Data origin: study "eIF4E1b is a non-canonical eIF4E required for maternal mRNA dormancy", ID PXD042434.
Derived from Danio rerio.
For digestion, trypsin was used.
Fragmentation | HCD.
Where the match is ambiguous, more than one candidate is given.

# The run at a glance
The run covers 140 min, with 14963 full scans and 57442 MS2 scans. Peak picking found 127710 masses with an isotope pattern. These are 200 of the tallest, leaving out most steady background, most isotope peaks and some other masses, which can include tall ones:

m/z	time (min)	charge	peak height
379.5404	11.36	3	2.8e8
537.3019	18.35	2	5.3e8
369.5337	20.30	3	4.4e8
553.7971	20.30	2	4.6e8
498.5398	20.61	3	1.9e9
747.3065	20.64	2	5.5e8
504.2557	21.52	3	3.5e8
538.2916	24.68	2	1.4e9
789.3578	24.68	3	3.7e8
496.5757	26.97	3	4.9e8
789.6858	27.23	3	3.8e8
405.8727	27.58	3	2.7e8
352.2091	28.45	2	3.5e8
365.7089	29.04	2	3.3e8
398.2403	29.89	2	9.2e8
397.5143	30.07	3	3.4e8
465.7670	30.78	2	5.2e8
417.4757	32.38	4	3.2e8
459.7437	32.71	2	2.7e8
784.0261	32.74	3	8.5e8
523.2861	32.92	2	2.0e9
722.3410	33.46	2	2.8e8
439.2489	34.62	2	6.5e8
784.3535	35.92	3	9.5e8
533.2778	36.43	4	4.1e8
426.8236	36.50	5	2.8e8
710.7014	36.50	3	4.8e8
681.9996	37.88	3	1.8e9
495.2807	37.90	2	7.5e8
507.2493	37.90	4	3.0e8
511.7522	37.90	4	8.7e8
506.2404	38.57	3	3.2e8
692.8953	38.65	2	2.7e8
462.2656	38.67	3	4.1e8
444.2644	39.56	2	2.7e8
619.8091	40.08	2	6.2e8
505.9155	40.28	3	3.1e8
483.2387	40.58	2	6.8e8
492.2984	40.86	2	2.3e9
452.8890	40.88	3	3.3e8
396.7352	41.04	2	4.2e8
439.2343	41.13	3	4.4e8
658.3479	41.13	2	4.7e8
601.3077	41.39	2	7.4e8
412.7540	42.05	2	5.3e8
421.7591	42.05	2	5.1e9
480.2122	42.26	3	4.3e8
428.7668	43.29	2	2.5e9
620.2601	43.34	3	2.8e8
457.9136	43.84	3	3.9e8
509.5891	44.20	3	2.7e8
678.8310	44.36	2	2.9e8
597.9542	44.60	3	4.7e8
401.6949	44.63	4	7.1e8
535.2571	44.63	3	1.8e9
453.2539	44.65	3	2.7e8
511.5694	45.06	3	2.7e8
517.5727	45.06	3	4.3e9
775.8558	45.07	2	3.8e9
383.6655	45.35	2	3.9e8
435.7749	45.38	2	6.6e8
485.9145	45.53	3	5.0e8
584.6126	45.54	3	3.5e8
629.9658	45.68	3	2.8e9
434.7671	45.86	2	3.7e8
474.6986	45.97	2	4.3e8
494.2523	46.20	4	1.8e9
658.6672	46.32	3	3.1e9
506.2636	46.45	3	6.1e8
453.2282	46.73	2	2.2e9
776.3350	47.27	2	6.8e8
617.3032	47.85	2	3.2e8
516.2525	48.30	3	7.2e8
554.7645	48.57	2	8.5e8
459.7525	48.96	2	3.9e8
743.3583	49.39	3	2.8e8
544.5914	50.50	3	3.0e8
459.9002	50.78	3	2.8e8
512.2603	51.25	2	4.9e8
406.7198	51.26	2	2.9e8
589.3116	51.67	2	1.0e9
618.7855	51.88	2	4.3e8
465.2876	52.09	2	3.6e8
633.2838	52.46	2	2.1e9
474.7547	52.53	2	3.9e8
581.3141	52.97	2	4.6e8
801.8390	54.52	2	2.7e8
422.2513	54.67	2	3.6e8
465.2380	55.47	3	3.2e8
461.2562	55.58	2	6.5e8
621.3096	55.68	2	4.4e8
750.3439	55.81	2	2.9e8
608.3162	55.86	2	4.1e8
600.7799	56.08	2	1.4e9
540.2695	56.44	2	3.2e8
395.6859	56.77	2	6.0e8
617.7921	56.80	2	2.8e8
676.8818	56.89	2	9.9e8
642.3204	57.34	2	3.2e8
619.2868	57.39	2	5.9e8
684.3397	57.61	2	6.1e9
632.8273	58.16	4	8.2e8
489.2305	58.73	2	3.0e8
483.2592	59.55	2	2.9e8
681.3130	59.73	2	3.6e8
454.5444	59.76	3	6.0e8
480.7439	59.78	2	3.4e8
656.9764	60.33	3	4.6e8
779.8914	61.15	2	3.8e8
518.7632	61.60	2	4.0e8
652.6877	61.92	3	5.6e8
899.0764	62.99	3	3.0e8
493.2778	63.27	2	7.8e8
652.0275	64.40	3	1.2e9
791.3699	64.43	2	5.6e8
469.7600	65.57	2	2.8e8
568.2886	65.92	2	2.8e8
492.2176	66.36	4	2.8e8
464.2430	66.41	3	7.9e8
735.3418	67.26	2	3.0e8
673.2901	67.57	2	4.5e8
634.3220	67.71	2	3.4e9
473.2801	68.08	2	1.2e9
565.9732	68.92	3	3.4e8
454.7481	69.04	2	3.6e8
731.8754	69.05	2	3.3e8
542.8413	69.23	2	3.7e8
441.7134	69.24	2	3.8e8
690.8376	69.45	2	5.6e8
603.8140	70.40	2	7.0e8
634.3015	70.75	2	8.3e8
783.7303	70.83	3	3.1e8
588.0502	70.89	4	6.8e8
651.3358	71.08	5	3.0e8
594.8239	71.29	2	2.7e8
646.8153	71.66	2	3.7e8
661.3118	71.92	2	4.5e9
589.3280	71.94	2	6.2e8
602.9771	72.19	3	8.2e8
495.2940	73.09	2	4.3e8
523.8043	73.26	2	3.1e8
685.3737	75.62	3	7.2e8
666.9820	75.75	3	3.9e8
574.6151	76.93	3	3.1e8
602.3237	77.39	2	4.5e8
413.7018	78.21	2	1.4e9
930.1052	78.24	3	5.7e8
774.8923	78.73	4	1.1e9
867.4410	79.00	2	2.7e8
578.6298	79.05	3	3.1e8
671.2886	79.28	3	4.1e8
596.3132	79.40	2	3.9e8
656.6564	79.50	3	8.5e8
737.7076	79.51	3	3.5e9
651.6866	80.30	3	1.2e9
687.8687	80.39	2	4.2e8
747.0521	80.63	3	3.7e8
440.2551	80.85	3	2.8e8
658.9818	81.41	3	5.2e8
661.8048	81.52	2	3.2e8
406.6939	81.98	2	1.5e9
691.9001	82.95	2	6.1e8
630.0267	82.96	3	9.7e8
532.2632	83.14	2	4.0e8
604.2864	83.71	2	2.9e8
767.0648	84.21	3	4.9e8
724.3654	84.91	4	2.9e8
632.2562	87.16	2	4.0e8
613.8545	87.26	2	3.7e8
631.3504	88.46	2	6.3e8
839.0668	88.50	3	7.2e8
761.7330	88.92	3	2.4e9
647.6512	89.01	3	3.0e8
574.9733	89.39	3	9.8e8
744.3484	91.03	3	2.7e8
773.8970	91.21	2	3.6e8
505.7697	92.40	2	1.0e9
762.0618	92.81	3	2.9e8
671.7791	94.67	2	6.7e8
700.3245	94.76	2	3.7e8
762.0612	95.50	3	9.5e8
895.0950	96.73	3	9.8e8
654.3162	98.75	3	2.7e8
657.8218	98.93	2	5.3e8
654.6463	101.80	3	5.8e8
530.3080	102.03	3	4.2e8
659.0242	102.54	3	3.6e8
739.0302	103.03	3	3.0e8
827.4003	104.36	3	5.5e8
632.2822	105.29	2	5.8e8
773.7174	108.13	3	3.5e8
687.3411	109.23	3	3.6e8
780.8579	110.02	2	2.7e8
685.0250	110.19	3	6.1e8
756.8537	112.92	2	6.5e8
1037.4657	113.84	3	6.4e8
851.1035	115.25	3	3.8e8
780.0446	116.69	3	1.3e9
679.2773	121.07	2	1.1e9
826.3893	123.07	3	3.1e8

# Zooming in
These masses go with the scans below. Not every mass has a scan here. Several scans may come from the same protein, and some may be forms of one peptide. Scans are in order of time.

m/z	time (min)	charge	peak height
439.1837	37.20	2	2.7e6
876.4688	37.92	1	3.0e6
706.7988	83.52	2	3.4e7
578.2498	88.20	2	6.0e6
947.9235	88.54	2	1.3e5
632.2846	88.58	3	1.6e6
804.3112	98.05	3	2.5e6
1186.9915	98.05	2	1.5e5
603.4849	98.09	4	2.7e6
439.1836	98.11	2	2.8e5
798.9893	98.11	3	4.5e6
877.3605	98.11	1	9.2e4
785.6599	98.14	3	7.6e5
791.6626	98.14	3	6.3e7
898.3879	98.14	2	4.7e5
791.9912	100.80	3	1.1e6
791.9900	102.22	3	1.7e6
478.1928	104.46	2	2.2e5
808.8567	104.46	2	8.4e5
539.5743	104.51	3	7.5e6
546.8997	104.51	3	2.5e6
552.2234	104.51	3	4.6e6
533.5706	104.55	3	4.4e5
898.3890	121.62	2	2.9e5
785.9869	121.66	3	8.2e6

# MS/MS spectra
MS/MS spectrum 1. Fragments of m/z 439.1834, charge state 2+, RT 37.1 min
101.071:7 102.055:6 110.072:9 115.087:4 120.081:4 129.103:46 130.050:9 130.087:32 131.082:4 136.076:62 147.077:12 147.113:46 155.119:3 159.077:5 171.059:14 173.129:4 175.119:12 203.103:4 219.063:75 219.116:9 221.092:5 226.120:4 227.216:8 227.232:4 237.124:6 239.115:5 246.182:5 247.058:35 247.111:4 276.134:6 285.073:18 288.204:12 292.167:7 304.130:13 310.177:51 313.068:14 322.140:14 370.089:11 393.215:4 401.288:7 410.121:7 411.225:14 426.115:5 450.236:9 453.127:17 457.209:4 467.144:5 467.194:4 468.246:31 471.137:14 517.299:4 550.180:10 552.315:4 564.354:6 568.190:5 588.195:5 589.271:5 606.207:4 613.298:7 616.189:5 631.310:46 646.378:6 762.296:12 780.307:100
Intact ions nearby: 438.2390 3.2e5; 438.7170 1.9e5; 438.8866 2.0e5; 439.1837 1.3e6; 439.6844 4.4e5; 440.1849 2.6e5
Fragment assignments: 129.103: y1-H2O+; 130.087: y1-NH3+; 131.082: int GT-CO; 136.076: imm. Y; 147.113: y1+; 159.077: int GT; 219.063: a2+; 221.092: int YG; 247.058: b2+; 285.073: int C[+45.9877]Y-CO; 292.167: y2-H2O+; 304.130: int YGT-H2O; 310.177: y2+; 313.068: int C[+45.9877]Y; 322.140: int YGT; 370.089: int C[+45.9877]YG; 393.215: y3-H2O+; 410.121: b3+; 411.225: y3+; 450.236: y4-H2O+; 467.144: b4+; 468.246: y4+; 471.137: int C[+45.9877]YGT; 550.180: b5-H2O+; 568.190: b5+; 613.298: y5-H2O+; 631.310: y5+; 762.296: y6-H2O+; 780.307: y6+
Top hit: PC[+45.9877]YGTYK 0.90

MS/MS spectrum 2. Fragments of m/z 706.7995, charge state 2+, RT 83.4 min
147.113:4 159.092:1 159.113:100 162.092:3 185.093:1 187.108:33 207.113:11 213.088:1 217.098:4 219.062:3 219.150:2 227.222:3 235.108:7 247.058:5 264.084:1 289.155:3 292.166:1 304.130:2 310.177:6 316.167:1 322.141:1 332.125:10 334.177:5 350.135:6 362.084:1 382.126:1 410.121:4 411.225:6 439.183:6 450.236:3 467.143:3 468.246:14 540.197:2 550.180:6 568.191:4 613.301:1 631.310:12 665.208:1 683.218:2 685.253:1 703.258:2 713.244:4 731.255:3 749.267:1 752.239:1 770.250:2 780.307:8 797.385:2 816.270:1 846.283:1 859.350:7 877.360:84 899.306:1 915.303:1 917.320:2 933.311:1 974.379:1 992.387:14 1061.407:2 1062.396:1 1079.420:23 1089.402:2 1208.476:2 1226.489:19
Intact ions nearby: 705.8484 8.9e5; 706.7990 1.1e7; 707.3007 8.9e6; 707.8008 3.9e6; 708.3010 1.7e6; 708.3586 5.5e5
Compared with scan 1, this peptide measures about 535.23 Da heavier. The peaks in common include that scan's y1+, y2+, y3+, y4+, y5+ and y6+.
Fragment assignments: 147.113: y1+; 159.113: a2+; 185.093: int DP-CO; 187.108: b2+; 207.113: int FS-CO; 213.088: int DP; 217.098: int FS-H2O; 219.062: int PC[+45.9877]-CO; 235.108: int FS; 247.058: int PC[+45.9877]; 292.166: y2-H2O+; 304.130: int YGT-H2O; 310.177: y2+; 316.167: b3-H2O+; 322.141: int YGT; 332.125: int FSD-H2O; 334.177: b3+; 350.135: int FSD; 362.084: int DPC[+45.9877]; 410.121: int PC[+45.9877]Y; 411.225: y3+; 439.183: y7++; 450.236: y4-H2O+; 467.143: int PC[+45.9877]YG; 468.246: y4+; 568.191: int PC[+45.9877]YGT; 613.301: y5-H2O+; 631.310: y5+; 731.255: int PC[+45.9877]YGTY; 780.307: y6+; 859.350: y7-H2O+; 877.360: y7+; 974.379: y8-H2O+; 992.387: y8+; 1061.407: y9-H2O+; 1062.396: y9-NH3+; 1079.420: y9+; 1208.476: y10-H2O+; 1226.489: y10+
Top hit: SVFSDPC[+45.9877]YGTYK 0.90

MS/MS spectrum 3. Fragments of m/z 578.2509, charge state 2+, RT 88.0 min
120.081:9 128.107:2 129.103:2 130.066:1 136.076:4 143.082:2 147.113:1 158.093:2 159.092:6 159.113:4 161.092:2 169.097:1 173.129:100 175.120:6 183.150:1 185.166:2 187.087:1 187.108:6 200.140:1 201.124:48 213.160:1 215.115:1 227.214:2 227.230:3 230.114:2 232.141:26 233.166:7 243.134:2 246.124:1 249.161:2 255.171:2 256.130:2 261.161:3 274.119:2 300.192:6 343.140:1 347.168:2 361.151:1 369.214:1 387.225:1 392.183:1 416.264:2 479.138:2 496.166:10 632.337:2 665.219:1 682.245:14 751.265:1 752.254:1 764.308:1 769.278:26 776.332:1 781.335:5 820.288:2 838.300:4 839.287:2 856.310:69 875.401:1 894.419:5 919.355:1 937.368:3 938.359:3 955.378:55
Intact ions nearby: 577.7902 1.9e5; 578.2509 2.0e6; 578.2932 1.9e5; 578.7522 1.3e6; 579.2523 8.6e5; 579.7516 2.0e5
Fragment assignments: 158.093: y1-NH3+; 159.092: imm. W; 159.113: int VS-CO; 169.097: int VS-H2O; 173.129: a2+; 175.120: y1+; 185.166: int IV-CO; 187.108: int VS; 201.124: b2+; 213.160: int IV; 215.115: y2-NH3+; 232.141: y2+; 246.124: int SW-CO; 274.119: int SW; 300.192: b3+; 343.140: int SSW-H2O; 347.168: y3+; 361.151: int SSW; 369.214: b4-H2O+; 387.225: b4+; 479.138: y4-NH3+; 496.166: y4+; 665.219: y5-NH3+; 682.245: y5+; 751.265: y6-H2O+; 752.254: y6-NH3+; 769.278: y6+; 838.300: y7-H2O+; 839.287: y7-NH3+; 856.310: y7+; 937.368: y8-H2O+; 938.359: y8-NH3+; 955.378: y8+
Top hit: SIVSSWC[+45.9877]DGR 0.90

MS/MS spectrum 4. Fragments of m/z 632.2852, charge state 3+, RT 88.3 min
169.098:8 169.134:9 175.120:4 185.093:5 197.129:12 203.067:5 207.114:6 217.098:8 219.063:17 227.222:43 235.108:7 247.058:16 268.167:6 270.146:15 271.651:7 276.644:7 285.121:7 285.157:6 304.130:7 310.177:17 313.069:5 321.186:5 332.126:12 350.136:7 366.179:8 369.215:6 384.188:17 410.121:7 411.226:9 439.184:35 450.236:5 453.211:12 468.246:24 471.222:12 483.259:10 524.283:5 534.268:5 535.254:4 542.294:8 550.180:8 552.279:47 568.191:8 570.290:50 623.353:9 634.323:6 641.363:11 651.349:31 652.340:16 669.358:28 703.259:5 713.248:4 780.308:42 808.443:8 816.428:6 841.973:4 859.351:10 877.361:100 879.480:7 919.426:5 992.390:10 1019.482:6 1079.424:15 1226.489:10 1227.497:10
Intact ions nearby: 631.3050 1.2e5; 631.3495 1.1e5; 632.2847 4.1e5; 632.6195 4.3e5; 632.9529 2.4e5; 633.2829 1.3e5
Relative to scan 2, this peptide measures about 482.25 Da heavier. The peaks in common include that scan's y3+, y4+, y6+, y7+, y7++, y8+, y9+ and y10+. Moved by the same mass: scan 2's b2+ to 669.358 (b7+ here), b3+ to 816.428 (b8+ here).
Fragment assignments: 169.098: int PA; 169.134: a2+; 197.129: b2+; 203.067: int SD; 207.114: int FS-CO; 217.098: int FS-H2O; 219.063: int PC[+45.9877]-CO; 235.108: int FS; 247.058: int PC[+45.9877]; 268.167: b3+; 270.146: int PAT; 310.177: y2+; 313.069: int C[+45.9877]Y; 332.126: int FSD-H2O; 350.136: int FSD; 369.215: b4+; 384.188: int PATN; 410.121: int PC[+45.9877]Y; 411.226: y3+; 439.184: y7++; 450.236: y4-H2O+; 468.246: y4+; 471.222: int PATNS; 483.259: b5+; 542.294: a6+; 552.279: b6-H2O+; 568.191: int PC[+45.9877]YGT; 570.290: b6+; 641.363: a7+; 651.349: b7-H2O+; 669.358: b7+; 780.308: y6+; 816.428: b8+; 859.351: y7-H2O+; 877.361: y7+; 992.390: y8+; 1079.424: y9+; 1226.489: y10+; 1227.497: y10+ isotope
Top hit: VPATNSVFSDPC[+45.9877]YGTYK 0.90

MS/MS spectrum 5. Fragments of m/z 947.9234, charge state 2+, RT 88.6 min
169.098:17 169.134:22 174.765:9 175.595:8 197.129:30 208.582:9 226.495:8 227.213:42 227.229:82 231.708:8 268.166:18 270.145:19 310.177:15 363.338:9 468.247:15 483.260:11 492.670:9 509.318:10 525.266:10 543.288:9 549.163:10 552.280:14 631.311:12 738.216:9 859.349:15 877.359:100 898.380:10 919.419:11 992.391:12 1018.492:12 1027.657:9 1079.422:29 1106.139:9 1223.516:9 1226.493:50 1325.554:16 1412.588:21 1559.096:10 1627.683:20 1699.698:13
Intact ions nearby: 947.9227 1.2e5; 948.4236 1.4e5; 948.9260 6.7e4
The same neutral mass as scan 4, in a different charge state and at about the same time. Recurring here: scan 4's b3+, b5+, y2+, y4+, y7+, y8+, y9+ and y10+.
Fragment assignments: 169.098: int PA; 169.134: a2+; 197.129: b2+; 268.166: b3+; 270.145: int PAT; 310.177: y2+; 468.247: y4+; 483.260: b5+; 552.280: b6-H2O+; 631.311: y5+; 859.349: y7-H2O+; 877.359: y7+; 898.380: y16++; 992.391: y8+; 1018.492: b10+; 1079.422: y9+; 1226.493: y10+; 1325.554: y11+; 1412.588: y12+; 1627.683: y14+
Top hit: VPATNSVFSDPC[+45.9877]YGTYK 0.90

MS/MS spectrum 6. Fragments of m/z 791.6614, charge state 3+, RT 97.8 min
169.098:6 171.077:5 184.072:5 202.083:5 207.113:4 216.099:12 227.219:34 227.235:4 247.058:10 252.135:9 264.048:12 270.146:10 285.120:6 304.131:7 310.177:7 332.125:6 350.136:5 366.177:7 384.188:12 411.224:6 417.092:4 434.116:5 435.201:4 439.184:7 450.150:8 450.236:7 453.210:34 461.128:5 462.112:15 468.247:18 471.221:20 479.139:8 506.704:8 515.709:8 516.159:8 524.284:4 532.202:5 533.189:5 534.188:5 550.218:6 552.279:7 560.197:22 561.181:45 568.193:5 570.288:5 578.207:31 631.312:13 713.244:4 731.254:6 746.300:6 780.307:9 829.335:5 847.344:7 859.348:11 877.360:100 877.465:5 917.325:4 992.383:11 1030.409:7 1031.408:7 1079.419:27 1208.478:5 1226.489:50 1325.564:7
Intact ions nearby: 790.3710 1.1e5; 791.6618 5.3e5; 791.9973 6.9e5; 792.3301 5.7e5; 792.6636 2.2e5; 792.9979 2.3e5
Relative to scan 4, the neutral mass is about 478.13 Da heavier. Recurring here: that scan's y3+, y4+, y6+, y7+, y7++, y8+, y9+ and y10+. Shifted by that mass: that scan's b3+ to 746.300 (b7+ here), b4+ to 847.344 (b8+ here).
Fragment assignments: 169.098: int PA; 184.072: int NS-H2O; 202.083: int NS; 216.099: b2+; 247.058: int PC[+45.9877]; 252.135: int PAT-H2O; 264.048: int C[+45.9877]N; 270.146: int PAT; 310.177: y2+; 332.125: int FSD-H2O; 350.136: int FSD; 384.188: int PATN; 411.224: y3+; 439.184: y7++; 450.150: int SC[+45.9877]NV; 450.236: y4-H2O+; 461.128: b4-H2O+; 462.112: b4-NH3+; 468.247: y4+; 471.221: int PATNS; 479.139: b4+; 560.197: b5-H2O+; 561.181: b5-NH3+; 568.193: int PC[+45.9877]YGT; 570.288: int PATNSV; 578.207: b5+; 631.312: y5+; 731.254: int PC[+45.9877]YGTY; 746.300: b7+; 780.307: y6+; 829.335: b8-H2O+; 847.344: b8+; 859.348: y7-H2O+; 877.360: y7+; 992.383: y8+; 1030.409: b10-H2O+; 1031.408: b10-H2O+ isotope; 1079.419: y9+; 1208.478: y10-H2O+; 1226.489: y10+; 1325.564: y11+
Top hit: QSC[+45.9877]NVPATNSVFSDPC[+45.9877]YGTYK 0.90

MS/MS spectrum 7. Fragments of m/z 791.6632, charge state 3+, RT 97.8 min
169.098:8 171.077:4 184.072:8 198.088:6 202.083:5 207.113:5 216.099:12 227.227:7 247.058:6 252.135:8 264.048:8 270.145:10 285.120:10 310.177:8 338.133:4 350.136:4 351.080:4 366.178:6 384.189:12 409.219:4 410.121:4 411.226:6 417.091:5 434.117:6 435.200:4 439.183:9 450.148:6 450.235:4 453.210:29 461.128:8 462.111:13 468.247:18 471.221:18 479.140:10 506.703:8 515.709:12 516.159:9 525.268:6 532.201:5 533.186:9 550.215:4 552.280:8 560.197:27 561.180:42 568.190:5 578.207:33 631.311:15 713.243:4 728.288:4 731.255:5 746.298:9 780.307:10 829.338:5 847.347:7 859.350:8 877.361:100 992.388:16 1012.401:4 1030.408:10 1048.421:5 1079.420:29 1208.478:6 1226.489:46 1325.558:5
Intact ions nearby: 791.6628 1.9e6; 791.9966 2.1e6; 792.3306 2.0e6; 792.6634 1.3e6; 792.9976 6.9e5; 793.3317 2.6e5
Same precursor as scan 6 and at about the same time. Shared peaks include scan 6's y5+, y6+, y7+, y7++, y8+, y9+, y10+ and y11+.
Fragment assignments: 169.098: int PA; 184.072: int NS-H2O; 198.088: b2-H2O+; 202.083: int NS; 216.099: b2+; 247.058: int PC[+45.9877]; 252.135: int PAT-H2O; 264.048: int C[+45.9877]N; 270.145: int PAT; 310.177: y2+; 350.136: int FSD; 351.080: int SC[+45.9877]N; 384.189: int PATN; 410.121: int PC[+45.9877]Y; 411.226: y3+; 439.183: y7++; 450.148: int SC[+45.9877]NV; 450.235: y4-H2O+; 461.128: b4-H2O+; 462.111: b4-NH3+; 468.247: y4+; 471.221: int PATNS; 479.140: b4+; 550.215: a5+; 560.197: b5-H2O+; 561.180: b5-NH3+; 568.190: int PC[+45.9877]YGT; 578.207: b5+; 631.311: y5+; 728.288: b7-H2O+; 731.255: int PC[+45.9877]YGTY; 746.298: b7+; 780.307: y6+; 829.338: b8-H2O+; 847.347: b8+; 859.350: y7-H2O+; 877.361: y7+; 992.388: y8+; 1030.408: b10-H2O+; 1048.421: b10+; 1079.420: y9+; 1208.478: y10-H2O+; 1226.489: y10+; 1325.558: y11+
Top hit: QSC[+45.9877]NVPATNSVFSDPC[+45.9877]YGTYK 0.90

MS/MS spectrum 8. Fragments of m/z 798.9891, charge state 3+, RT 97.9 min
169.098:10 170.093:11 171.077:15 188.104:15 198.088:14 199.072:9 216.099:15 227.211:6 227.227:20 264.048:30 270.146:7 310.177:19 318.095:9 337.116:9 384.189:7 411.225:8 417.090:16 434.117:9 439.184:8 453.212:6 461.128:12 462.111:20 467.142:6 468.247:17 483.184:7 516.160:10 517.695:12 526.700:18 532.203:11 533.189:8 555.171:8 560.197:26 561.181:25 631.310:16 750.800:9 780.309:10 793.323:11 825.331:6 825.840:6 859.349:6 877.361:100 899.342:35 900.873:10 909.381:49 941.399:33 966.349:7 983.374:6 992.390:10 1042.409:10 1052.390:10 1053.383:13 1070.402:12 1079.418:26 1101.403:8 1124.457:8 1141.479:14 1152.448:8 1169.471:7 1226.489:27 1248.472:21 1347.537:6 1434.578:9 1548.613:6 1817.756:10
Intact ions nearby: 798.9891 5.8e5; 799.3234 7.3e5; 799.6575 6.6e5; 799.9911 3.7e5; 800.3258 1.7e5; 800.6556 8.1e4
Fragment assignments: none made
Top hit: not identified

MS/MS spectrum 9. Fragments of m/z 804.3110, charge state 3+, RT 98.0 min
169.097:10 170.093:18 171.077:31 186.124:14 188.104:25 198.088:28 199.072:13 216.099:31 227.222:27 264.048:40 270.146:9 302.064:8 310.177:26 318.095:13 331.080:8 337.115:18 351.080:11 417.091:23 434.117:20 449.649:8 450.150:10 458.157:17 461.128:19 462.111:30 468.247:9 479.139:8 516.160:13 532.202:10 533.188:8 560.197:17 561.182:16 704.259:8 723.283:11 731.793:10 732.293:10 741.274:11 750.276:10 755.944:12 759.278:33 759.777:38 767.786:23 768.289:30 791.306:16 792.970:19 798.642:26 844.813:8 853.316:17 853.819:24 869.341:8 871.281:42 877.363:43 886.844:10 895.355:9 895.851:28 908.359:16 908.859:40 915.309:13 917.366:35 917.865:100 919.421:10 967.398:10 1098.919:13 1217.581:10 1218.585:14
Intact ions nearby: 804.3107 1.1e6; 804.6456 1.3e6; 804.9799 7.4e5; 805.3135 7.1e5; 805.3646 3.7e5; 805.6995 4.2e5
Fragment assignments: 188.104: a2+; 198.088: b2-H2O+; 199.072: b2-NH3+; 216.099: b2+; 270.146: int PAT; 310.177: y2+; 351.080: int SC[+45.9877]N; 450.150: int SC[+45.9877]NV; 461.128: b4-H2O+; 462.111: b4-NH3+; 468.247: y4+; 479.139: b4+; 560.197: b5-H2O+; 561.182: b5-NH3+; 798.642: p-NH3+++; 877.363: y7+; 908.359: y16-H2O++; 908.859: y16-NH3++; 917.366: y16++
Top hit: QSC[Methylthio]NVPATNSVFSDPC[Methylthio]YGTYK with a calcium ion in place of two protons (+37.947 Da); the site is not settled 0.40; else something unlisted 0.60

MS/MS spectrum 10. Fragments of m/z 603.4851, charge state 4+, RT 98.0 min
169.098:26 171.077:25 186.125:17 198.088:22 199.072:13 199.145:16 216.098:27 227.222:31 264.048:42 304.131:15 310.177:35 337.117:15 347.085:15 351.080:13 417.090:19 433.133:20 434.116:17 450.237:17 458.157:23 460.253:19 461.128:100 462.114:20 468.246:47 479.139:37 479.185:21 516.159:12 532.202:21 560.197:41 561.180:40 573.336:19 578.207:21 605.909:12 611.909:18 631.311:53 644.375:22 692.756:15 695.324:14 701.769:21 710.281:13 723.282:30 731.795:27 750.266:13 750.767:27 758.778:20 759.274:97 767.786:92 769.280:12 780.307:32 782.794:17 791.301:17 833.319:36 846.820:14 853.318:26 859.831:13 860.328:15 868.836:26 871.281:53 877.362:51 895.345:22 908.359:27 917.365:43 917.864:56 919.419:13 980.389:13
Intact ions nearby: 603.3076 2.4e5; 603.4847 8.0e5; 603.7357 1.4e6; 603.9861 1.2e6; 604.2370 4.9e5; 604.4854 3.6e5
Fragment assignments: 169.098: int PA; 198.088: b2-H2O+; 199.072: b2-NH3+; 216.098: b2+; 264.048: int C[+45.9877]N; 310.177: y2+; 347.085: b3-H2O+; 351.080: int SC[+45.9877]N; 450.237: y4-H2O+; 461.128: b4-H2O+; 462.114: b4-NH3+; 468.246: y4+; 479.139: b4+; 560.197: b5-H2O+; 561.180: b5-NH3+; 578.207: b5+; 631.311: y5+; 780.307: y6+; 782.794: y13++; 833.319: y14++; 859.831: y15-H2O++; 860.328: y7-NH3+; 868.836: y15++; 877.362: y7+; 908.359: y16-H2O++; 917.365: y16++; 917.864: y16++ isotope
Top hit: QSC[Methylthio]NVPATNSVFSDPC[Methylthio]YGTYK and a calcium ion in place of two protons (+37.947 Da), position not fixed by the fragments 0.40; else something unlisted 0.60

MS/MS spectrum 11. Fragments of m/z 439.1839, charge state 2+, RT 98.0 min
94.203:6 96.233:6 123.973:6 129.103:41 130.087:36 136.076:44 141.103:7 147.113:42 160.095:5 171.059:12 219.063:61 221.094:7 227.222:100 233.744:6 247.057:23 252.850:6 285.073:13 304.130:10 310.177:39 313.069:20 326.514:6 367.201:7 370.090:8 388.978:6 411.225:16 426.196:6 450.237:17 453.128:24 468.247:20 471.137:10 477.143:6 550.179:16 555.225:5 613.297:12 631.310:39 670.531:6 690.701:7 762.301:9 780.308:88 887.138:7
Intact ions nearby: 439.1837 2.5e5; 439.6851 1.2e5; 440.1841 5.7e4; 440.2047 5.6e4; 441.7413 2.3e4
The same precursor as scan 1, but 61 min later. Recurring here: that scan's b2+, y1+, y2+, y3+, y4+, y5+ and y6+.
Fragment assignments: 129.103: y1-H2O+; 130.087: y1-NH3+; 136.076: imm. Y; 147.113: y1+; 219.063: a2+; 221.094: int YG; 247.057: b2+; 285.073: int C[+45.9877]Y-CO; 310.177: y2+; 313.069: int C[+45.9877]Y; 370.090: int C[+45.9877]YG; 411.225: y3+; 450.237: y4-H2O+; 468.247: y4+; 471.137: int C[+45.9877]YGT; 550.179: b5-H2O+; 613.297: y5-H2O+; 631.310: y5+; 762.301: y6-H2O+; 780.308: y6+
Top hit: PC[+45.9877]YGTYK 0.90

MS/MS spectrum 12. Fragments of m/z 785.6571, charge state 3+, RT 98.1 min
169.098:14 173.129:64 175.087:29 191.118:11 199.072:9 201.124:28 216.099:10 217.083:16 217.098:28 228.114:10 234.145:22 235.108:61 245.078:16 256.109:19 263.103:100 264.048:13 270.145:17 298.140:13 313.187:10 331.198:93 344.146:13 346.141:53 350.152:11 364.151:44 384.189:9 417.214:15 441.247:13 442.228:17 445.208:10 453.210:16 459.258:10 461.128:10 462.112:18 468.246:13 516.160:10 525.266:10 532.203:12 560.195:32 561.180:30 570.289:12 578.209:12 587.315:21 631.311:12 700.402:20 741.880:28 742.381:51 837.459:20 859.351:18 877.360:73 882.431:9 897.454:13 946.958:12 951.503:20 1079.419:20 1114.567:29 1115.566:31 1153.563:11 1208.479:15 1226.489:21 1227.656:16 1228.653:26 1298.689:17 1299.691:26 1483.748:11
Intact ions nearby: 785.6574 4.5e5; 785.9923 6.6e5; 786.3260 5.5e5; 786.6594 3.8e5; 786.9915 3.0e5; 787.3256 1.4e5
Fragment assignments: none made
Top hit: none found

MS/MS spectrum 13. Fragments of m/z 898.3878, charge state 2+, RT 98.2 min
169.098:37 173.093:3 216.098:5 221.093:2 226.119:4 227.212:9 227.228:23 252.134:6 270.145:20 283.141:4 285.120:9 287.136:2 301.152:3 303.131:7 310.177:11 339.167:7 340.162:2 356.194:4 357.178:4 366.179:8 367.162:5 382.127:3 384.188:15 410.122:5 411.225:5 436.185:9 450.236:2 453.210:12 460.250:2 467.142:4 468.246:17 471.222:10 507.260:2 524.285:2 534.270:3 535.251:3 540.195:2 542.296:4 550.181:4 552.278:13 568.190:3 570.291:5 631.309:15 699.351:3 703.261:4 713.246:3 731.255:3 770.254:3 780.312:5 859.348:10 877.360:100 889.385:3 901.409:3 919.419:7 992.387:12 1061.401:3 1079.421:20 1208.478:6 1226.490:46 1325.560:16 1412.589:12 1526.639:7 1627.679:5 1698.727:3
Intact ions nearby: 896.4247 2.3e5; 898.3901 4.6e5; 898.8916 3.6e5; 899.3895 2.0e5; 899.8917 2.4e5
Relative to scan 5, this peptide measures about 99.07 Da lighter. Recurring here: scan 5's y5+, y7+, y8+, y9+, y10+, y11+, y12+ and y14+. Moved by the same mass: scan 5's b3+ to 169.098 (b2+ here), b5+ to 384.188 (b4+ here), b10+ to 919.419 (b9+ here).
Fragment assignments: 169.098: b2+; 173.093: int AT; 216.098: int TN; 221.093: int YG; 252.134: b3-H2O+; 270.145: b3+; 283.141: int NSV-H2O; 285.120: int TNS-H2O; 287.136: int ATN; 301.152: int NSV; 303.131: int TNS; 310.177: y2+; 356.194: a4+; 366.179: b4-H2O+; 367.162: b4-NH3+; 384.188: b4+; 410.122: int PC[+45.9877]Y; 411.225: y3+; 450.236: y4-H2O+; 453.210: b5-H2O+; 467.142: int PC[+45.9877]YG; 468.246: y4+; 471.222: b5+; 542.296: a6+; 552.278: b6-H2O+; 568.190: int PC[+45.9877]YGT; 570.291: b6+; 631.309: y5+; 699.351: b7-H2O+; 731.255: int PC[+45.9877]YGTY; 780.312: y6+; 859.348: y7-H2O+; 877.360: y7+; 889.385: p-H2O++; 901.409: b9-H2O+; 919.419: b9+; 992.387: y8+; 1061.401: y9-H2O+; 1079.421: y9+; 1208.478: y10-H2O+; 1226.490: y10+; 1325.560: y11+; 1412.589: y12+; 1526.639: y13+; 1627.679: y14+; 1698.727: y15+
Top hit: PATNSVFSDPC[+45.9877]YGTYK 0.90

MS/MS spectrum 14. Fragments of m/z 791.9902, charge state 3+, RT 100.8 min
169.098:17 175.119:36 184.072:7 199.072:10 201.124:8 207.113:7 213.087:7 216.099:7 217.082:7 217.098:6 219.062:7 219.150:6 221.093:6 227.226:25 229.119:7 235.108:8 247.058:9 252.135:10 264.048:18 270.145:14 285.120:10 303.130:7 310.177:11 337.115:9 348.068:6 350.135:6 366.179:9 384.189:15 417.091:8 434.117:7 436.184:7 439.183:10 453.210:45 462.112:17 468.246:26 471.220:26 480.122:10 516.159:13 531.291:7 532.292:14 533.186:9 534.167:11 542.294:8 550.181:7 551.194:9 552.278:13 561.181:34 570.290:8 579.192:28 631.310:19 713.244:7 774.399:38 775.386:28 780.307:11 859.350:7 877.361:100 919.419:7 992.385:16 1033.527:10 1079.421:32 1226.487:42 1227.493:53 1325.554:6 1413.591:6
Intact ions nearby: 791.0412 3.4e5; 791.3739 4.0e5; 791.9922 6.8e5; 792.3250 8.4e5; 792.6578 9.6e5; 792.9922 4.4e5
Compared with scan 7, the neutral mass is about 0.98 Da heavier. The peaks in common include scan 7's y5+, y6+, y7+, y7++, y8+, y9+, y10+ and y11+. Moved by the same mass: that scan's b2+ to 217.082, b4+ to 480.122, b5+ to 579.192.
Fragment assignments: 199.072: b2-H2O+; 217.082: b2+; 252.135: int PAT-H2O; 270.145: int PAT; 285.120: int TNS-H2O; 303.130: int TNS; 310.177: y2+; 348.068: b3-H2O+; 350.135: int FSD; 384.189: int PATN; 439.183: y7++; 462.112: b4-H2O+; 468.246: y4+; 471.220: int PATNS; 480.122: b4+; 551.194: a5+; 561.181: b5-H2O+; 570.290: int PATNSV; 579.192: b5+; 631.310: y5+; 780.307: y6+; 859.350: y7-H2O+; 877.361: y7+; 992.385: y8+; 1079.421: y9+; 1226.487: y10+; 1227.493: y10+ isotope; 1325.554: y11+
Top hit: Q[+0.9840]SC[+45.9877]NVPATNSVFSDPC[+45.9877]YGTYK 0.75; else QSC[+45.9877]N[+0.9840]VPATNSVFSDPC[+45.9877]YGTYK 0.15
The peaks do not settle the modification site.

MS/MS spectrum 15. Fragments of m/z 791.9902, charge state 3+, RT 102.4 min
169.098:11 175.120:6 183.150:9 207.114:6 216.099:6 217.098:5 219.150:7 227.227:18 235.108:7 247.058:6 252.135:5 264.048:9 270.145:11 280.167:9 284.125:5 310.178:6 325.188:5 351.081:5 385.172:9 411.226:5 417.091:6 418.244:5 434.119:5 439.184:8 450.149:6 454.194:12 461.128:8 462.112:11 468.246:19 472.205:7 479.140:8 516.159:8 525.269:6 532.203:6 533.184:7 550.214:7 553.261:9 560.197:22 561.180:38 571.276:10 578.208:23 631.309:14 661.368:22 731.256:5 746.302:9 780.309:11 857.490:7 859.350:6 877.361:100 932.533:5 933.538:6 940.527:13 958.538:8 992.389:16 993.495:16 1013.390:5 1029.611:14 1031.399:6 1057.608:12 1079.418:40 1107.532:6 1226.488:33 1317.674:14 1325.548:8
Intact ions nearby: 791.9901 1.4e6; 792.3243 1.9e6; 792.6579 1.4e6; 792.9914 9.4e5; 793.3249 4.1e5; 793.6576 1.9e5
Compared with scan 7, the neutral mass is about 0.98 Da heavier. Recurring here: scan 7's y5+, y6+, y7+, y7++, y8+, y9+, y10+ and y11+.
Fragment assignments: 169.098: int PA; 207.114: int FS-CO; 216.099: b2+; 217.098: int FS-H2O; 235.108: int FS; 247.058: int PC[+45.9877]; 252.135: int PAT-H2O; 264.048: int C[+45.9877]N; 270.145: int PAT; 310.178: y2+; 351.081: int SC[+45.9877]N; 385.172: int PATN[+0.9840]; 411.226: y3+; 439.184: y7++; 450.149: int SC[+45.9877]NV; 461.128: b4-H2O+; 462.112: b4-NH3+; 468.246: y4+; 472.205: int PATN[+0.9840]S; 479.140: b4+; 550.214: a5+; 560.197: b5-H2O+; 561.180: b5-NH3+; 571.276: int PATN[+0.9840]SV; 578.208: b5+; 631.309: y5+; 731.256: int PC[+45.9877]YGTY; 746.302: b7+; 780.309: y6+; 859.350: y7-H2O+; 877.361: y7+; 992.389: y8+; 1031.399: b10-H2O+; 1079.418: y9+; 1226.488: y10+; 1325.548: y11+
Top hit: QSC[+45.9877]NVPATN[+0.9840]SVFSDPC[+45.9877]YGTYK 0.85; else something unlisted 0.15

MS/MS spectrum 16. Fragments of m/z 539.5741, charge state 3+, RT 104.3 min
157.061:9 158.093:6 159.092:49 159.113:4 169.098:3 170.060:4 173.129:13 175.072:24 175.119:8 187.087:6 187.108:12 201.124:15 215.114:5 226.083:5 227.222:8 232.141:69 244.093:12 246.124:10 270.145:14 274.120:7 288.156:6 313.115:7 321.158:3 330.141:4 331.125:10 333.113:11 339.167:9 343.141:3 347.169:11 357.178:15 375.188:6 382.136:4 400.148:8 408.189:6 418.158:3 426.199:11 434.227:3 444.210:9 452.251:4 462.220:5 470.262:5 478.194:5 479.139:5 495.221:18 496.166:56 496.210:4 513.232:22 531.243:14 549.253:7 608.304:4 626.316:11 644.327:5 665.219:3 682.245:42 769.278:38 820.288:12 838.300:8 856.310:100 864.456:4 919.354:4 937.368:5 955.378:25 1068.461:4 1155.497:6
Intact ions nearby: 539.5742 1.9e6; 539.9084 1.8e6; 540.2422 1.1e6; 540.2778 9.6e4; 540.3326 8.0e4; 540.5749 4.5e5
Relative to scan 3, this peptide measures about 461.21 Da heavier. Shared peaks include that scan's y1+, y2+, y3+, y4+, y5+, y6+, y7+ and y8+.
Fragment assignments: 157.061: b2-H2O+; 158.093: y1-NH3+; 159.092: imm. W; 159.113: int VS-CO; 169.098: int VS-H2O; 173.129: int SL-CO; 175.072: b2+; 175.119: y1+; 187.108: int VS; 201.124: int SL; 215.114: y2-NH3+; 232.141: y2+; 244.093: b3-H2O+; 246.124: int SW-CO; 270.145: int SSL-H2O; 274.120: int SW; 288.156: int SSL; 330.141: y3-NH3+; 331.125: b4-H2O+; 333.113: y5-NH3++; 347.169: y3+; 375.188: int SSSL; 434.227: a5+; 444.210: b5-H2O+; 462.220: b5+; 478.194: y8++; 479.139: y4-NH3+; 496.166: y4+; 531.243: b6-H2O+; 549.253: b6+; 644.327: b7-H2O+; 665.219: y5-NH3+; 682.245: y5+; 769.278: y6+; 838.300: y7-H2O+; 856.310: y7+; 937.368: y8-H2O+; 955.378: y8+; 1068.461: y9+; 1155.497: y10+
Top hit: SSSSLSIVSSWC[+45.9877]DGR 0.90

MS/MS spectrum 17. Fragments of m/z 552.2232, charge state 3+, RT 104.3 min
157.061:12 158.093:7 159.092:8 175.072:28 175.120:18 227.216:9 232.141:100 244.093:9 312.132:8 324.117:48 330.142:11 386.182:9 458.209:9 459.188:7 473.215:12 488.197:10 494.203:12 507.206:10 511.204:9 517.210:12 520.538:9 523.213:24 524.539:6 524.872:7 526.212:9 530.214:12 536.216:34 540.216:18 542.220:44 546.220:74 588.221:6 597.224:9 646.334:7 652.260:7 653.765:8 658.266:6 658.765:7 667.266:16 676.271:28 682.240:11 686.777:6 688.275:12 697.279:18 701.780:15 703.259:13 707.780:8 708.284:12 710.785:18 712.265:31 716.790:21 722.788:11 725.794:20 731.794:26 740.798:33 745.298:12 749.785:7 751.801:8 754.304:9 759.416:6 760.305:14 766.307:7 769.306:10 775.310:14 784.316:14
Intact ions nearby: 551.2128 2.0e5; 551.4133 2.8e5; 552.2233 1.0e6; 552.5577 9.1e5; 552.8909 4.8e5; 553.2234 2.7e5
Fragment assignments: 157.061: b2-H2O+; 158.093: y1-NH3+; 159.092: imm. W; 175.072: b2+; 175.120: y1+; 232.141: y2+; 244.093: b3-H2O+; 494.203: y13+++; 523.213: y14+++; 546.220: p-H2O+++; 588.221: y10-H2O++; 597.224: y10++; 653.765: y11++; 688.275: y12-H2O++; 697.279: y12++; 731.794: y13-H2O++; 740.798: y13++; 775.310: y14-H2O++; 784.316: y14++
Top hit: SSSSLSIVSSWC[Methylthio]DGR + a calcium ion in place of two protons (+37.947 Da) (site open) 0.40; else something unlisted 0.60

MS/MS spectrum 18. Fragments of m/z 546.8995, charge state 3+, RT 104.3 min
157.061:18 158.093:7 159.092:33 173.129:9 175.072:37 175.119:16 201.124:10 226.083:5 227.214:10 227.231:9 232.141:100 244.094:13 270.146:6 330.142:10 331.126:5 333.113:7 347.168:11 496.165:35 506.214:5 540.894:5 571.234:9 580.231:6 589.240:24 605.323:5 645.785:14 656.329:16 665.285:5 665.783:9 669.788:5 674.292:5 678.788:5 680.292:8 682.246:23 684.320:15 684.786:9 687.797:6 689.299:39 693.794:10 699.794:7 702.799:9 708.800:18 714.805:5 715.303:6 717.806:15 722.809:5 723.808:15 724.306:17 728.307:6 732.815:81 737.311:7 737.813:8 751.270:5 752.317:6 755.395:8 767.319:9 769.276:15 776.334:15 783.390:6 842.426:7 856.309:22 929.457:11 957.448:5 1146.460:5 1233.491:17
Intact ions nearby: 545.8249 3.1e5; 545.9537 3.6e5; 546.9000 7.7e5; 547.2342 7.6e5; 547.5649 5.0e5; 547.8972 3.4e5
Fragment assignments: none made
Top hit: no reliable match

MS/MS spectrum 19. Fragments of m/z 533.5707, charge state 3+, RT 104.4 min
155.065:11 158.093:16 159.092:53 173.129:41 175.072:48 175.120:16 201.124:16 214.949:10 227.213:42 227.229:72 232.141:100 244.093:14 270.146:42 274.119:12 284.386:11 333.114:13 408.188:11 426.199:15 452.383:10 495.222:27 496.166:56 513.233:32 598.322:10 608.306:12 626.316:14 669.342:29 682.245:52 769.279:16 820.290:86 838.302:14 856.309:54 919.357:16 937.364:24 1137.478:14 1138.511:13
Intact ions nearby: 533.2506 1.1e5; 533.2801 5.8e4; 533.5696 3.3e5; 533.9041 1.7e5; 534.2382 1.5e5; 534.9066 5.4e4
Fragment assignments: 158.093: y1-NH3+; 159.092: imm. W; 173.129: int LS-CO; 175.072: b2+; 175.120: y1+; 201.124: int LS; 232.141: y2+; 244.093: b3-H2O+; 270.146: int SS[-18.0106]L; 274.119: int SW; 333.114: y5-NH3++; 426.199: b5-H2O+; 496.166: y4+; 513.233: b6-H2O+; 626.316: b7-H2O+; 682.245: y5+; 769.279: y6+; 838.302: y7-H2O+; 856.309: y7+; 937.364: y8-H2O+; 1137.478: y10-H2O+
Top hit: SSSS[-18.0106]LSIVSSWC[+45.9877]DGR 0.15; else SSS[-18.0106]SLSIVSSWC[+45.9877]DGR 0.10; else something unlisted 0.75
The peaks do not settle the modification site.

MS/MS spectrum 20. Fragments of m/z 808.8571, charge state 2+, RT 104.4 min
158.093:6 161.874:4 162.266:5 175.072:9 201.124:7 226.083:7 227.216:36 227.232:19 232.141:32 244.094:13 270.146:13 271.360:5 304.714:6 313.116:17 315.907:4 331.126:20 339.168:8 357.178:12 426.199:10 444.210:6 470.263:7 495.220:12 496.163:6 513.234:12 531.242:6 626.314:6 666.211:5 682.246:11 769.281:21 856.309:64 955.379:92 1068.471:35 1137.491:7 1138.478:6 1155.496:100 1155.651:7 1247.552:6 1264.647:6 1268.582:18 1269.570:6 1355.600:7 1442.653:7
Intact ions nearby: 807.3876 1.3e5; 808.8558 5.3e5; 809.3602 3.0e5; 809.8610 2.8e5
Same neutral mass as scan 16, in a different charge state and at about the same time. Recurring here: that scan's y2+, y4+, y5+, y6+, y7+, y8+, y9+ and y10+.
Fragment assignments: 158.093: y1-NH3+; 175.072: b2+; 201.124: int SL; 232.141: y2+; 244.094: b3-H2O+; 331.126: b4-H2O+; 444.210: b5-H2O+; 496.163: y4+; 531.242: b6-H2O+; 682.246: y5+; 769.281: y6+; 856.309: y7+; 955.379: y8+; 1068.471: y9+; 1137.491: y10-H2O+; 1138.478: y10-NH3+; 1155.496: y10+; 1268.582: y11+; 1355.600: y12+; 1442.653: y13+
Top hit: SSSSLSIVSSWC[+45.9877]DGR 0.90

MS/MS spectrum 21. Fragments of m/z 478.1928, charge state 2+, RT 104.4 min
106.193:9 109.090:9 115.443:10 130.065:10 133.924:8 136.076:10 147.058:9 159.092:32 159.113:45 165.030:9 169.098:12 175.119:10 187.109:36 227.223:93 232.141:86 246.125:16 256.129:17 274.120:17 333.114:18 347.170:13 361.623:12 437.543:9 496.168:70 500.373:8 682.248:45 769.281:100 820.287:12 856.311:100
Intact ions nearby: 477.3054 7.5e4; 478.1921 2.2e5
Relative to scan 3, this peptide measures about 200.12 Da lighter. Shared peaks include scan 3's y1+, y2+, y3+, y4+, y5+, y6+ and y7+. Shifted by that mass: that scan's b4+ to 187.109 (b2+ here).
Fragment assignments: 159.092: imm. W; 159.113: a2+; 169.098: b2-H2O+; 175.119: y1+; 187.109: b2+; 232.141: y2+; 246.125: int SW-CO; 256.129: b3-H2O+; 274.120: int SW; 333.114: y5-NH3++; 347.170: y3+; 496.168: y4+; 682.248: y5+; 769.281: y6+; 856.311: y7+
Top hit: VSSWC[+45.9877]DGR 0.90

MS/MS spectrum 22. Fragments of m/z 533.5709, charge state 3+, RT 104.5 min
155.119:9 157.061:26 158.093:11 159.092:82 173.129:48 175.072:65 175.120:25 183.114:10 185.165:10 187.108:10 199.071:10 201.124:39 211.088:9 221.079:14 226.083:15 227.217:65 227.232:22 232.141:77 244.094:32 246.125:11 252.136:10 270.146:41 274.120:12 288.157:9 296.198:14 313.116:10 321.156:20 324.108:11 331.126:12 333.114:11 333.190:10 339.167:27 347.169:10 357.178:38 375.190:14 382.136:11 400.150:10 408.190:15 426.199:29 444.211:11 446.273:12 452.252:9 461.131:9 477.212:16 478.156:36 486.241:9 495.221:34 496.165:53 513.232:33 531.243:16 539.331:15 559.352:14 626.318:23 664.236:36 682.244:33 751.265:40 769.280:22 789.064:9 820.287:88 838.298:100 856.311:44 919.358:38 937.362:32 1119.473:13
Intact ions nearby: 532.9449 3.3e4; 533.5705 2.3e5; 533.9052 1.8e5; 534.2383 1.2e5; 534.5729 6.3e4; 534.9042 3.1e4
Fragment assignments: 157.061: b2-H2O+; 158.093: y1-NH3+; 159.092: imm. W; 173.129: int SL-CO; 175.072: b2+; 175.120: y1+; 183.114: int SL-H2O; 187.108: int VS; 201.124: int SL; 226.083: b3-H2O+; 232.141: y2+; 244.094: b3+; 246.125: int SW-CO; 252.136: int S[-18.0106]SL-H2O; 270.146: int S[-18.0106]SL; 274.120: int SW; 288.157: int SLS; 313.116: b4-H2O+; 331.126: b4+; 333.114: y5-NH3++; 347.169: y3+; 357.178: int SS[-18.0106]SL; 426.199: b5-H2O+; 444.211: b5+; 478.156: y4-H2O+; 496.165: y4+; 513.232: b6-H2O+; 531.243: b6+; 626.318: b7-H2O+; 664.236: y5-H2O+; 682.244: y5+; 751.265: y6-H2O+; 769.280: y6+; 838.298: y7-H2O+; 856.311: y7+; 937.362: y8-H2O+
Top hit: SSS[-18.0106]SLSIVSSWC[+45.9877]DGR 0.15; else S[-18.0106]SSSLSIVSSWC[+45.9877]DGR 0.10; else SS[-18.0106]SSLSIVSSWC[+45.9877]DGR 0.10; else something unlisted 0.65
The peaks do not settle the modification site.

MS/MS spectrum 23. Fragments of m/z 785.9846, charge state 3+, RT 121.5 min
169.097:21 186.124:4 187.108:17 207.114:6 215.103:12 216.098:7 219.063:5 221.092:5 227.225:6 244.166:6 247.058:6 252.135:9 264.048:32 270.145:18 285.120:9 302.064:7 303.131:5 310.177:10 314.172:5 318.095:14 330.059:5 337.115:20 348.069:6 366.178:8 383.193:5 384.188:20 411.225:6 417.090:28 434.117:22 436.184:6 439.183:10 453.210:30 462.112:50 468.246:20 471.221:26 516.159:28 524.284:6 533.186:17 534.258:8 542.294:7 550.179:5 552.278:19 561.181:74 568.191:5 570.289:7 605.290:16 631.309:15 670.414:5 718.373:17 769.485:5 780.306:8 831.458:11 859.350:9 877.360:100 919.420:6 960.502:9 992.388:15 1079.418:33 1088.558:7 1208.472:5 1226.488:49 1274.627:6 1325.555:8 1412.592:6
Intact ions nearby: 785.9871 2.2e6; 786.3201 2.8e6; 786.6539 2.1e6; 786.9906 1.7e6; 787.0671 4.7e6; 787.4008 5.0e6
Against scan 6, the neutral mass is about 17.03 Da lighter. The peaks in common include scan 6's y5+, y6+, y7+, y7++, y8+, y9+, y10+ and y11+. Shifted by that mass: scan 6's b4+ to 462.112, b5+ to 561.181.
Fragment assignments: 169.097: int PA; 187.108: int SV; 216.098: int TN; 219.063: int PC[+45.9877]-CO; 221.092: int YG; 247.058: int PC[+45.9877]; 252.135: int PAT-H2O; 264.048: int C[+45.9877]N; 270.145: int PAT; 285.120: int TNS-H2O; 303.131: int TNS; 310.177: y2+; 330.059: b3-H2O+; 348.069: b3+; 384.188: int PATN; 411.225: y3+; 434.117: a4+; 439.183: y7++; 462.112: b4+; 468.246: y4+; 471.221: int PATNS; 533.186: a5+; 561.181: b5+; 568.191: int PC[+45.9877]YGT; 570.289: int PATNSV; 631.309: y5+; 780.306: y6+; 859.350: y7-H2O+; 877.360: y7+; 992.388: y8+; 1079.418: y9+; 1208.472: y10-H2O+; 1226.488: y10+; 1325.555: y11+; 1412.592: y12+
Top hit: [-17.0265]-QSC[+45.9877]NVPATNSVFSDPC[+45.9877]YGTYK 0.90

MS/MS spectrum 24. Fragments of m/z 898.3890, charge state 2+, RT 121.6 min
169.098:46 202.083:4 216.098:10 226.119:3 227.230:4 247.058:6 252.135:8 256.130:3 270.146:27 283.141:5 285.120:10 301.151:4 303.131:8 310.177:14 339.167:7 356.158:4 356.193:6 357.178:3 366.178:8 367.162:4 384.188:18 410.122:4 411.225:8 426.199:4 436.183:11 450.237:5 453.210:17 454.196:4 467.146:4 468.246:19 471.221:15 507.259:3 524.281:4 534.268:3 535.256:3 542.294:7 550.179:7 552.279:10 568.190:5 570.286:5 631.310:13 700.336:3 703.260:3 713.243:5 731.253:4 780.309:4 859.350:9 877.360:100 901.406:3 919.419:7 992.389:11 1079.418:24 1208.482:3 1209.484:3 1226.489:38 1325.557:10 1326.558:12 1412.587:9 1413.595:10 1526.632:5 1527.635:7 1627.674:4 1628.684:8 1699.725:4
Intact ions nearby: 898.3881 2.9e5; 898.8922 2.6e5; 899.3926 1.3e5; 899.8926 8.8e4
Same precursor as scan 13, but 23 min later. Recurring here: that scan's y7+, y8+, y9+, y10+, y11+, y12+, y13+ and y14+.
Fragment assignments: 169.098: b2+; 202.083: int NS; 216.098: int TN; 247.058: int PC[+45.9877]; 252.135: b3-H2O+; 270.146: b3+; 283.141: int NSV-H2O; 285.120: int TNS-H2O; 301.151: int NSV; 303.131: int TNS; 310.177: y2+; 356.193: a4+; 366.178: b4-H2O+; 367.162: b4-NH3+; 384.188: b4+; 410.122: int PC[+45.9877]Y; 411.225: y3+; 450.237: y4-H2O+; 453.210: b5-H2O+; 454.196: b5-NH3+; 467.146: int PC[+45.9877]YG; 468.246: y4+; 471.221: b5+; 542.294: a6+; 552.279: b6-H2O+; 568.190: int PC[+45.9877]YGT; 570.286: b6+; 631.310: y5+; 700.336: b7-NH3+; 731.253: int PC[+45.9877]YGTY; 780.309: y6+; 859.350: y7-H2O+; 877.360: y7+; 901.406: b9-H2O+; 919.419: b9+; 992.389: y8+; 1079.418: y9+; 1208.482: y10-H2O+; 1209.484: y10-H2O+ isotope; 1226.489: y10+; 1325.557: y11+; 1326.558: y11+ isotope; 1412.587: y12+; 1413.595: y12+ isotope; 1526.632: y13+; 1527.635: y13+ isotope; 1627.674: y14+; 1628.684: y14+ isotope
Top hit: PATNSVFSDPC[+45.9877]YGTYK 0.90

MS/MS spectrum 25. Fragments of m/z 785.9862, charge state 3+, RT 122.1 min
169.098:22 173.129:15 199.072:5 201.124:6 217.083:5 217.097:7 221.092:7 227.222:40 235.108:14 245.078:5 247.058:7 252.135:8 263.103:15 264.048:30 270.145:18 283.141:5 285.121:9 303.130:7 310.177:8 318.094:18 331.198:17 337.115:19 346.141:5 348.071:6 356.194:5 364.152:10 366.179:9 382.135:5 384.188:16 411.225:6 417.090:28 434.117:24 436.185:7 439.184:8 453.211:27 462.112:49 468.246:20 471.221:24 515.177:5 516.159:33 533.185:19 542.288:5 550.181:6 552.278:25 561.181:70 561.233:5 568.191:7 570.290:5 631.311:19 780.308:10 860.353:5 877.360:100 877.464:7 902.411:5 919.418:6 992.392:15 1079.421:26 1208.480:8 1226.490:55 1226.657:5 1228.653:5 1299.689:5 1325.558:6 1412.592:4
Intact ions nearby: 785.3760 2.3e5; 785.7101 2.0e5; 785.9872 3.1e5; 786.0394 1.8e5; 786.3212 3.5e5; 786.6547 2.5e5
The same precursor as scan 23. Shared peaks include scan 23's y6+, y7+, y7++, y8+, y9+, y10+, y11+ and y12+.
Fragment assignments: 169.098: int PA; 199.072: b2+; 217.097: int FS-H2O; 221.092: int YG; 235.108: int FS; 247.058: int PC[+45.9877]; 252.135: int PAT-H2O; 264.048: int C[+45.9877]N; 270.145: int PAT; 285.121: int TNS-H2O; 303.130: int TNS; 310.177: y2+; 348.071: b3+; 384.188: int PATN; 411.225: y3+; 434.117: a4+; 439.184: y7++; 462.112: b4+; 468.246: y4+; 471.221: int PATNS; 533.185: a5+; 561.181: b5+; 568.191: int PC[+45.9877]YGT; 570.290: int PATNSV; 631.311: y5+; 780.308: y6+; 877.360: y7+; 992.392: y8+; 1079.421: y9+; 1208.480: y10-H2O+; 1226.490: y10+; 1325.558: y11+; 1412.592: y12+
Top hit: [-17.0265]-QSC[+45.9877]NVPATNSVFSDPC[+45.9877]YGTYK 0.90

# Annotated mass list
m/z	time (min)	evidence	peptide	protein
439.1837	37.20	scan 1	PC[+45.9877]YGTYK	si:ch211-226h8.14
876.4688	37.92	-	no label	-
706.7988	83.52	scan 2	SVFSDPC[+45.9877]YGTYK	si:ch211-226h8.14
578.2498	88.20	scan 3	SIVSSWC[+45.9877]DGR	si:ch211-226h8.14
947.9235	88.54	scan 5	VPATNSVFSDPC[+45.9877]YGTYK	si:ch211-226h8.14
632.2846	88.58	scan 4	VPATNSVFSDPC[+45.9877]YGTYK	si:ch211-226h8.14
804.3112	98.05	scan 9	QSC[Methylthio]NVPATNSVFSDPC[Methylthio]YGTYK + a calcium ion in place of two protons (+37.947 Da) (site open) (only a guess)	si:ch211-226h8.14, if the peptide is right
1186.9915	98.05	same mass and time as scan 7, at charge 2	QSC[+45.9877]NVPATNSVFSDPC[+45.9877]YGTYK	si:ch211-226h8.14
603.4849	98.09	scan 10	QSC[Methylthio]NVPATNSVFSDPC[Methylthio]YGTYK plus a calcium ion in place of two protons (+37.947 Da), site not determined (only a guess)	si:ch211-226h8.14, if the peptide is right
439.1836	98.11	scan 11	PC[+45.9877]YGTYK	si:ch211-226h8.14
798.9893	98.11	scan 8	no label	-
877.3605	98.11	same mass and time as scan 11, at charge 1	PC[+45.9877]YGTYK	si:ch211-226h8.14
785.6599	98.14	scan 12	no label	-
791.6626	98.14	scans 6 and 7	QSC[+45.9877]NVPATNSVFSDPC[+45.9877]YGTYK	si:ch211-226h8.14
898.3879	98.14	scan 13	PATNSVFSDPC[+45.9877]YGTYK	si:ch211-226h8.14
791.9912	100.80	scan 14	Q[+0.9840]SC[+45.9877]NVPATNSVFSDPC[+45.9877]YGTYK (site uncertain)	si:ch211-226h8.14
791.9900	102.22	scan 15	QSC[+45.9877]NVPATN[+0.9840]SVFSDPC[+45.9877]YGTYK	si:ch211-226h8.14
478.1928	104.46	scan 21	VSSWC[+45.9877]DGR	si:ch211-226h8.14
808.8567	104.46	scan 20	SSSSLSIVSSWC[+45.9877]DGR	si:ch211-226h8.14
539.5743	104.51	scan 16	SSSSLSIVSSWC[+45.9877]DGR	si:ch211-226h8.14
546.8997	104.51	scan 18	no label	-
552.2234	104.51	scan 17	SSSSLSIVSSWC[Methylthio]DGR with a calcium ion in place of two protons (+37.947 Da); the site is not settled (only a guess)	si:ch211-226h8.14, if the peptide is right
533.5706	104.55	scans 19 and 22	SSSS[-18.0106]LSIVSSWC[+45.9877]DGR (only a guess)	si:ch211-226h8.14, if the peptide is right
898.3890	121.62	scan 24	PATNSVFSDPC[+45.9877]YGTYK	si:ch211-226h8.14
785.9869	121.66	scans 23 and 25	[-17.0265]-QSC[+45.9877]NVPATNSVFSDPC[+45.9877]YGTYK	si:ch211-226h8.14

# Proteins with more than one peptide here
- Scans 1, 2, 3, 4, 5, 6, 7, 11, 13, 14, 15, 16, 20, 21, 23, 24 and 25: 8 peptides of Uncharacterized protein isoform X1 (si:ch211-226h8.14, A0AC58IF52). These scans cover residues 121-156 of its 169 residues. Scans 9, 10, 17, 19 and 22 may belong here too.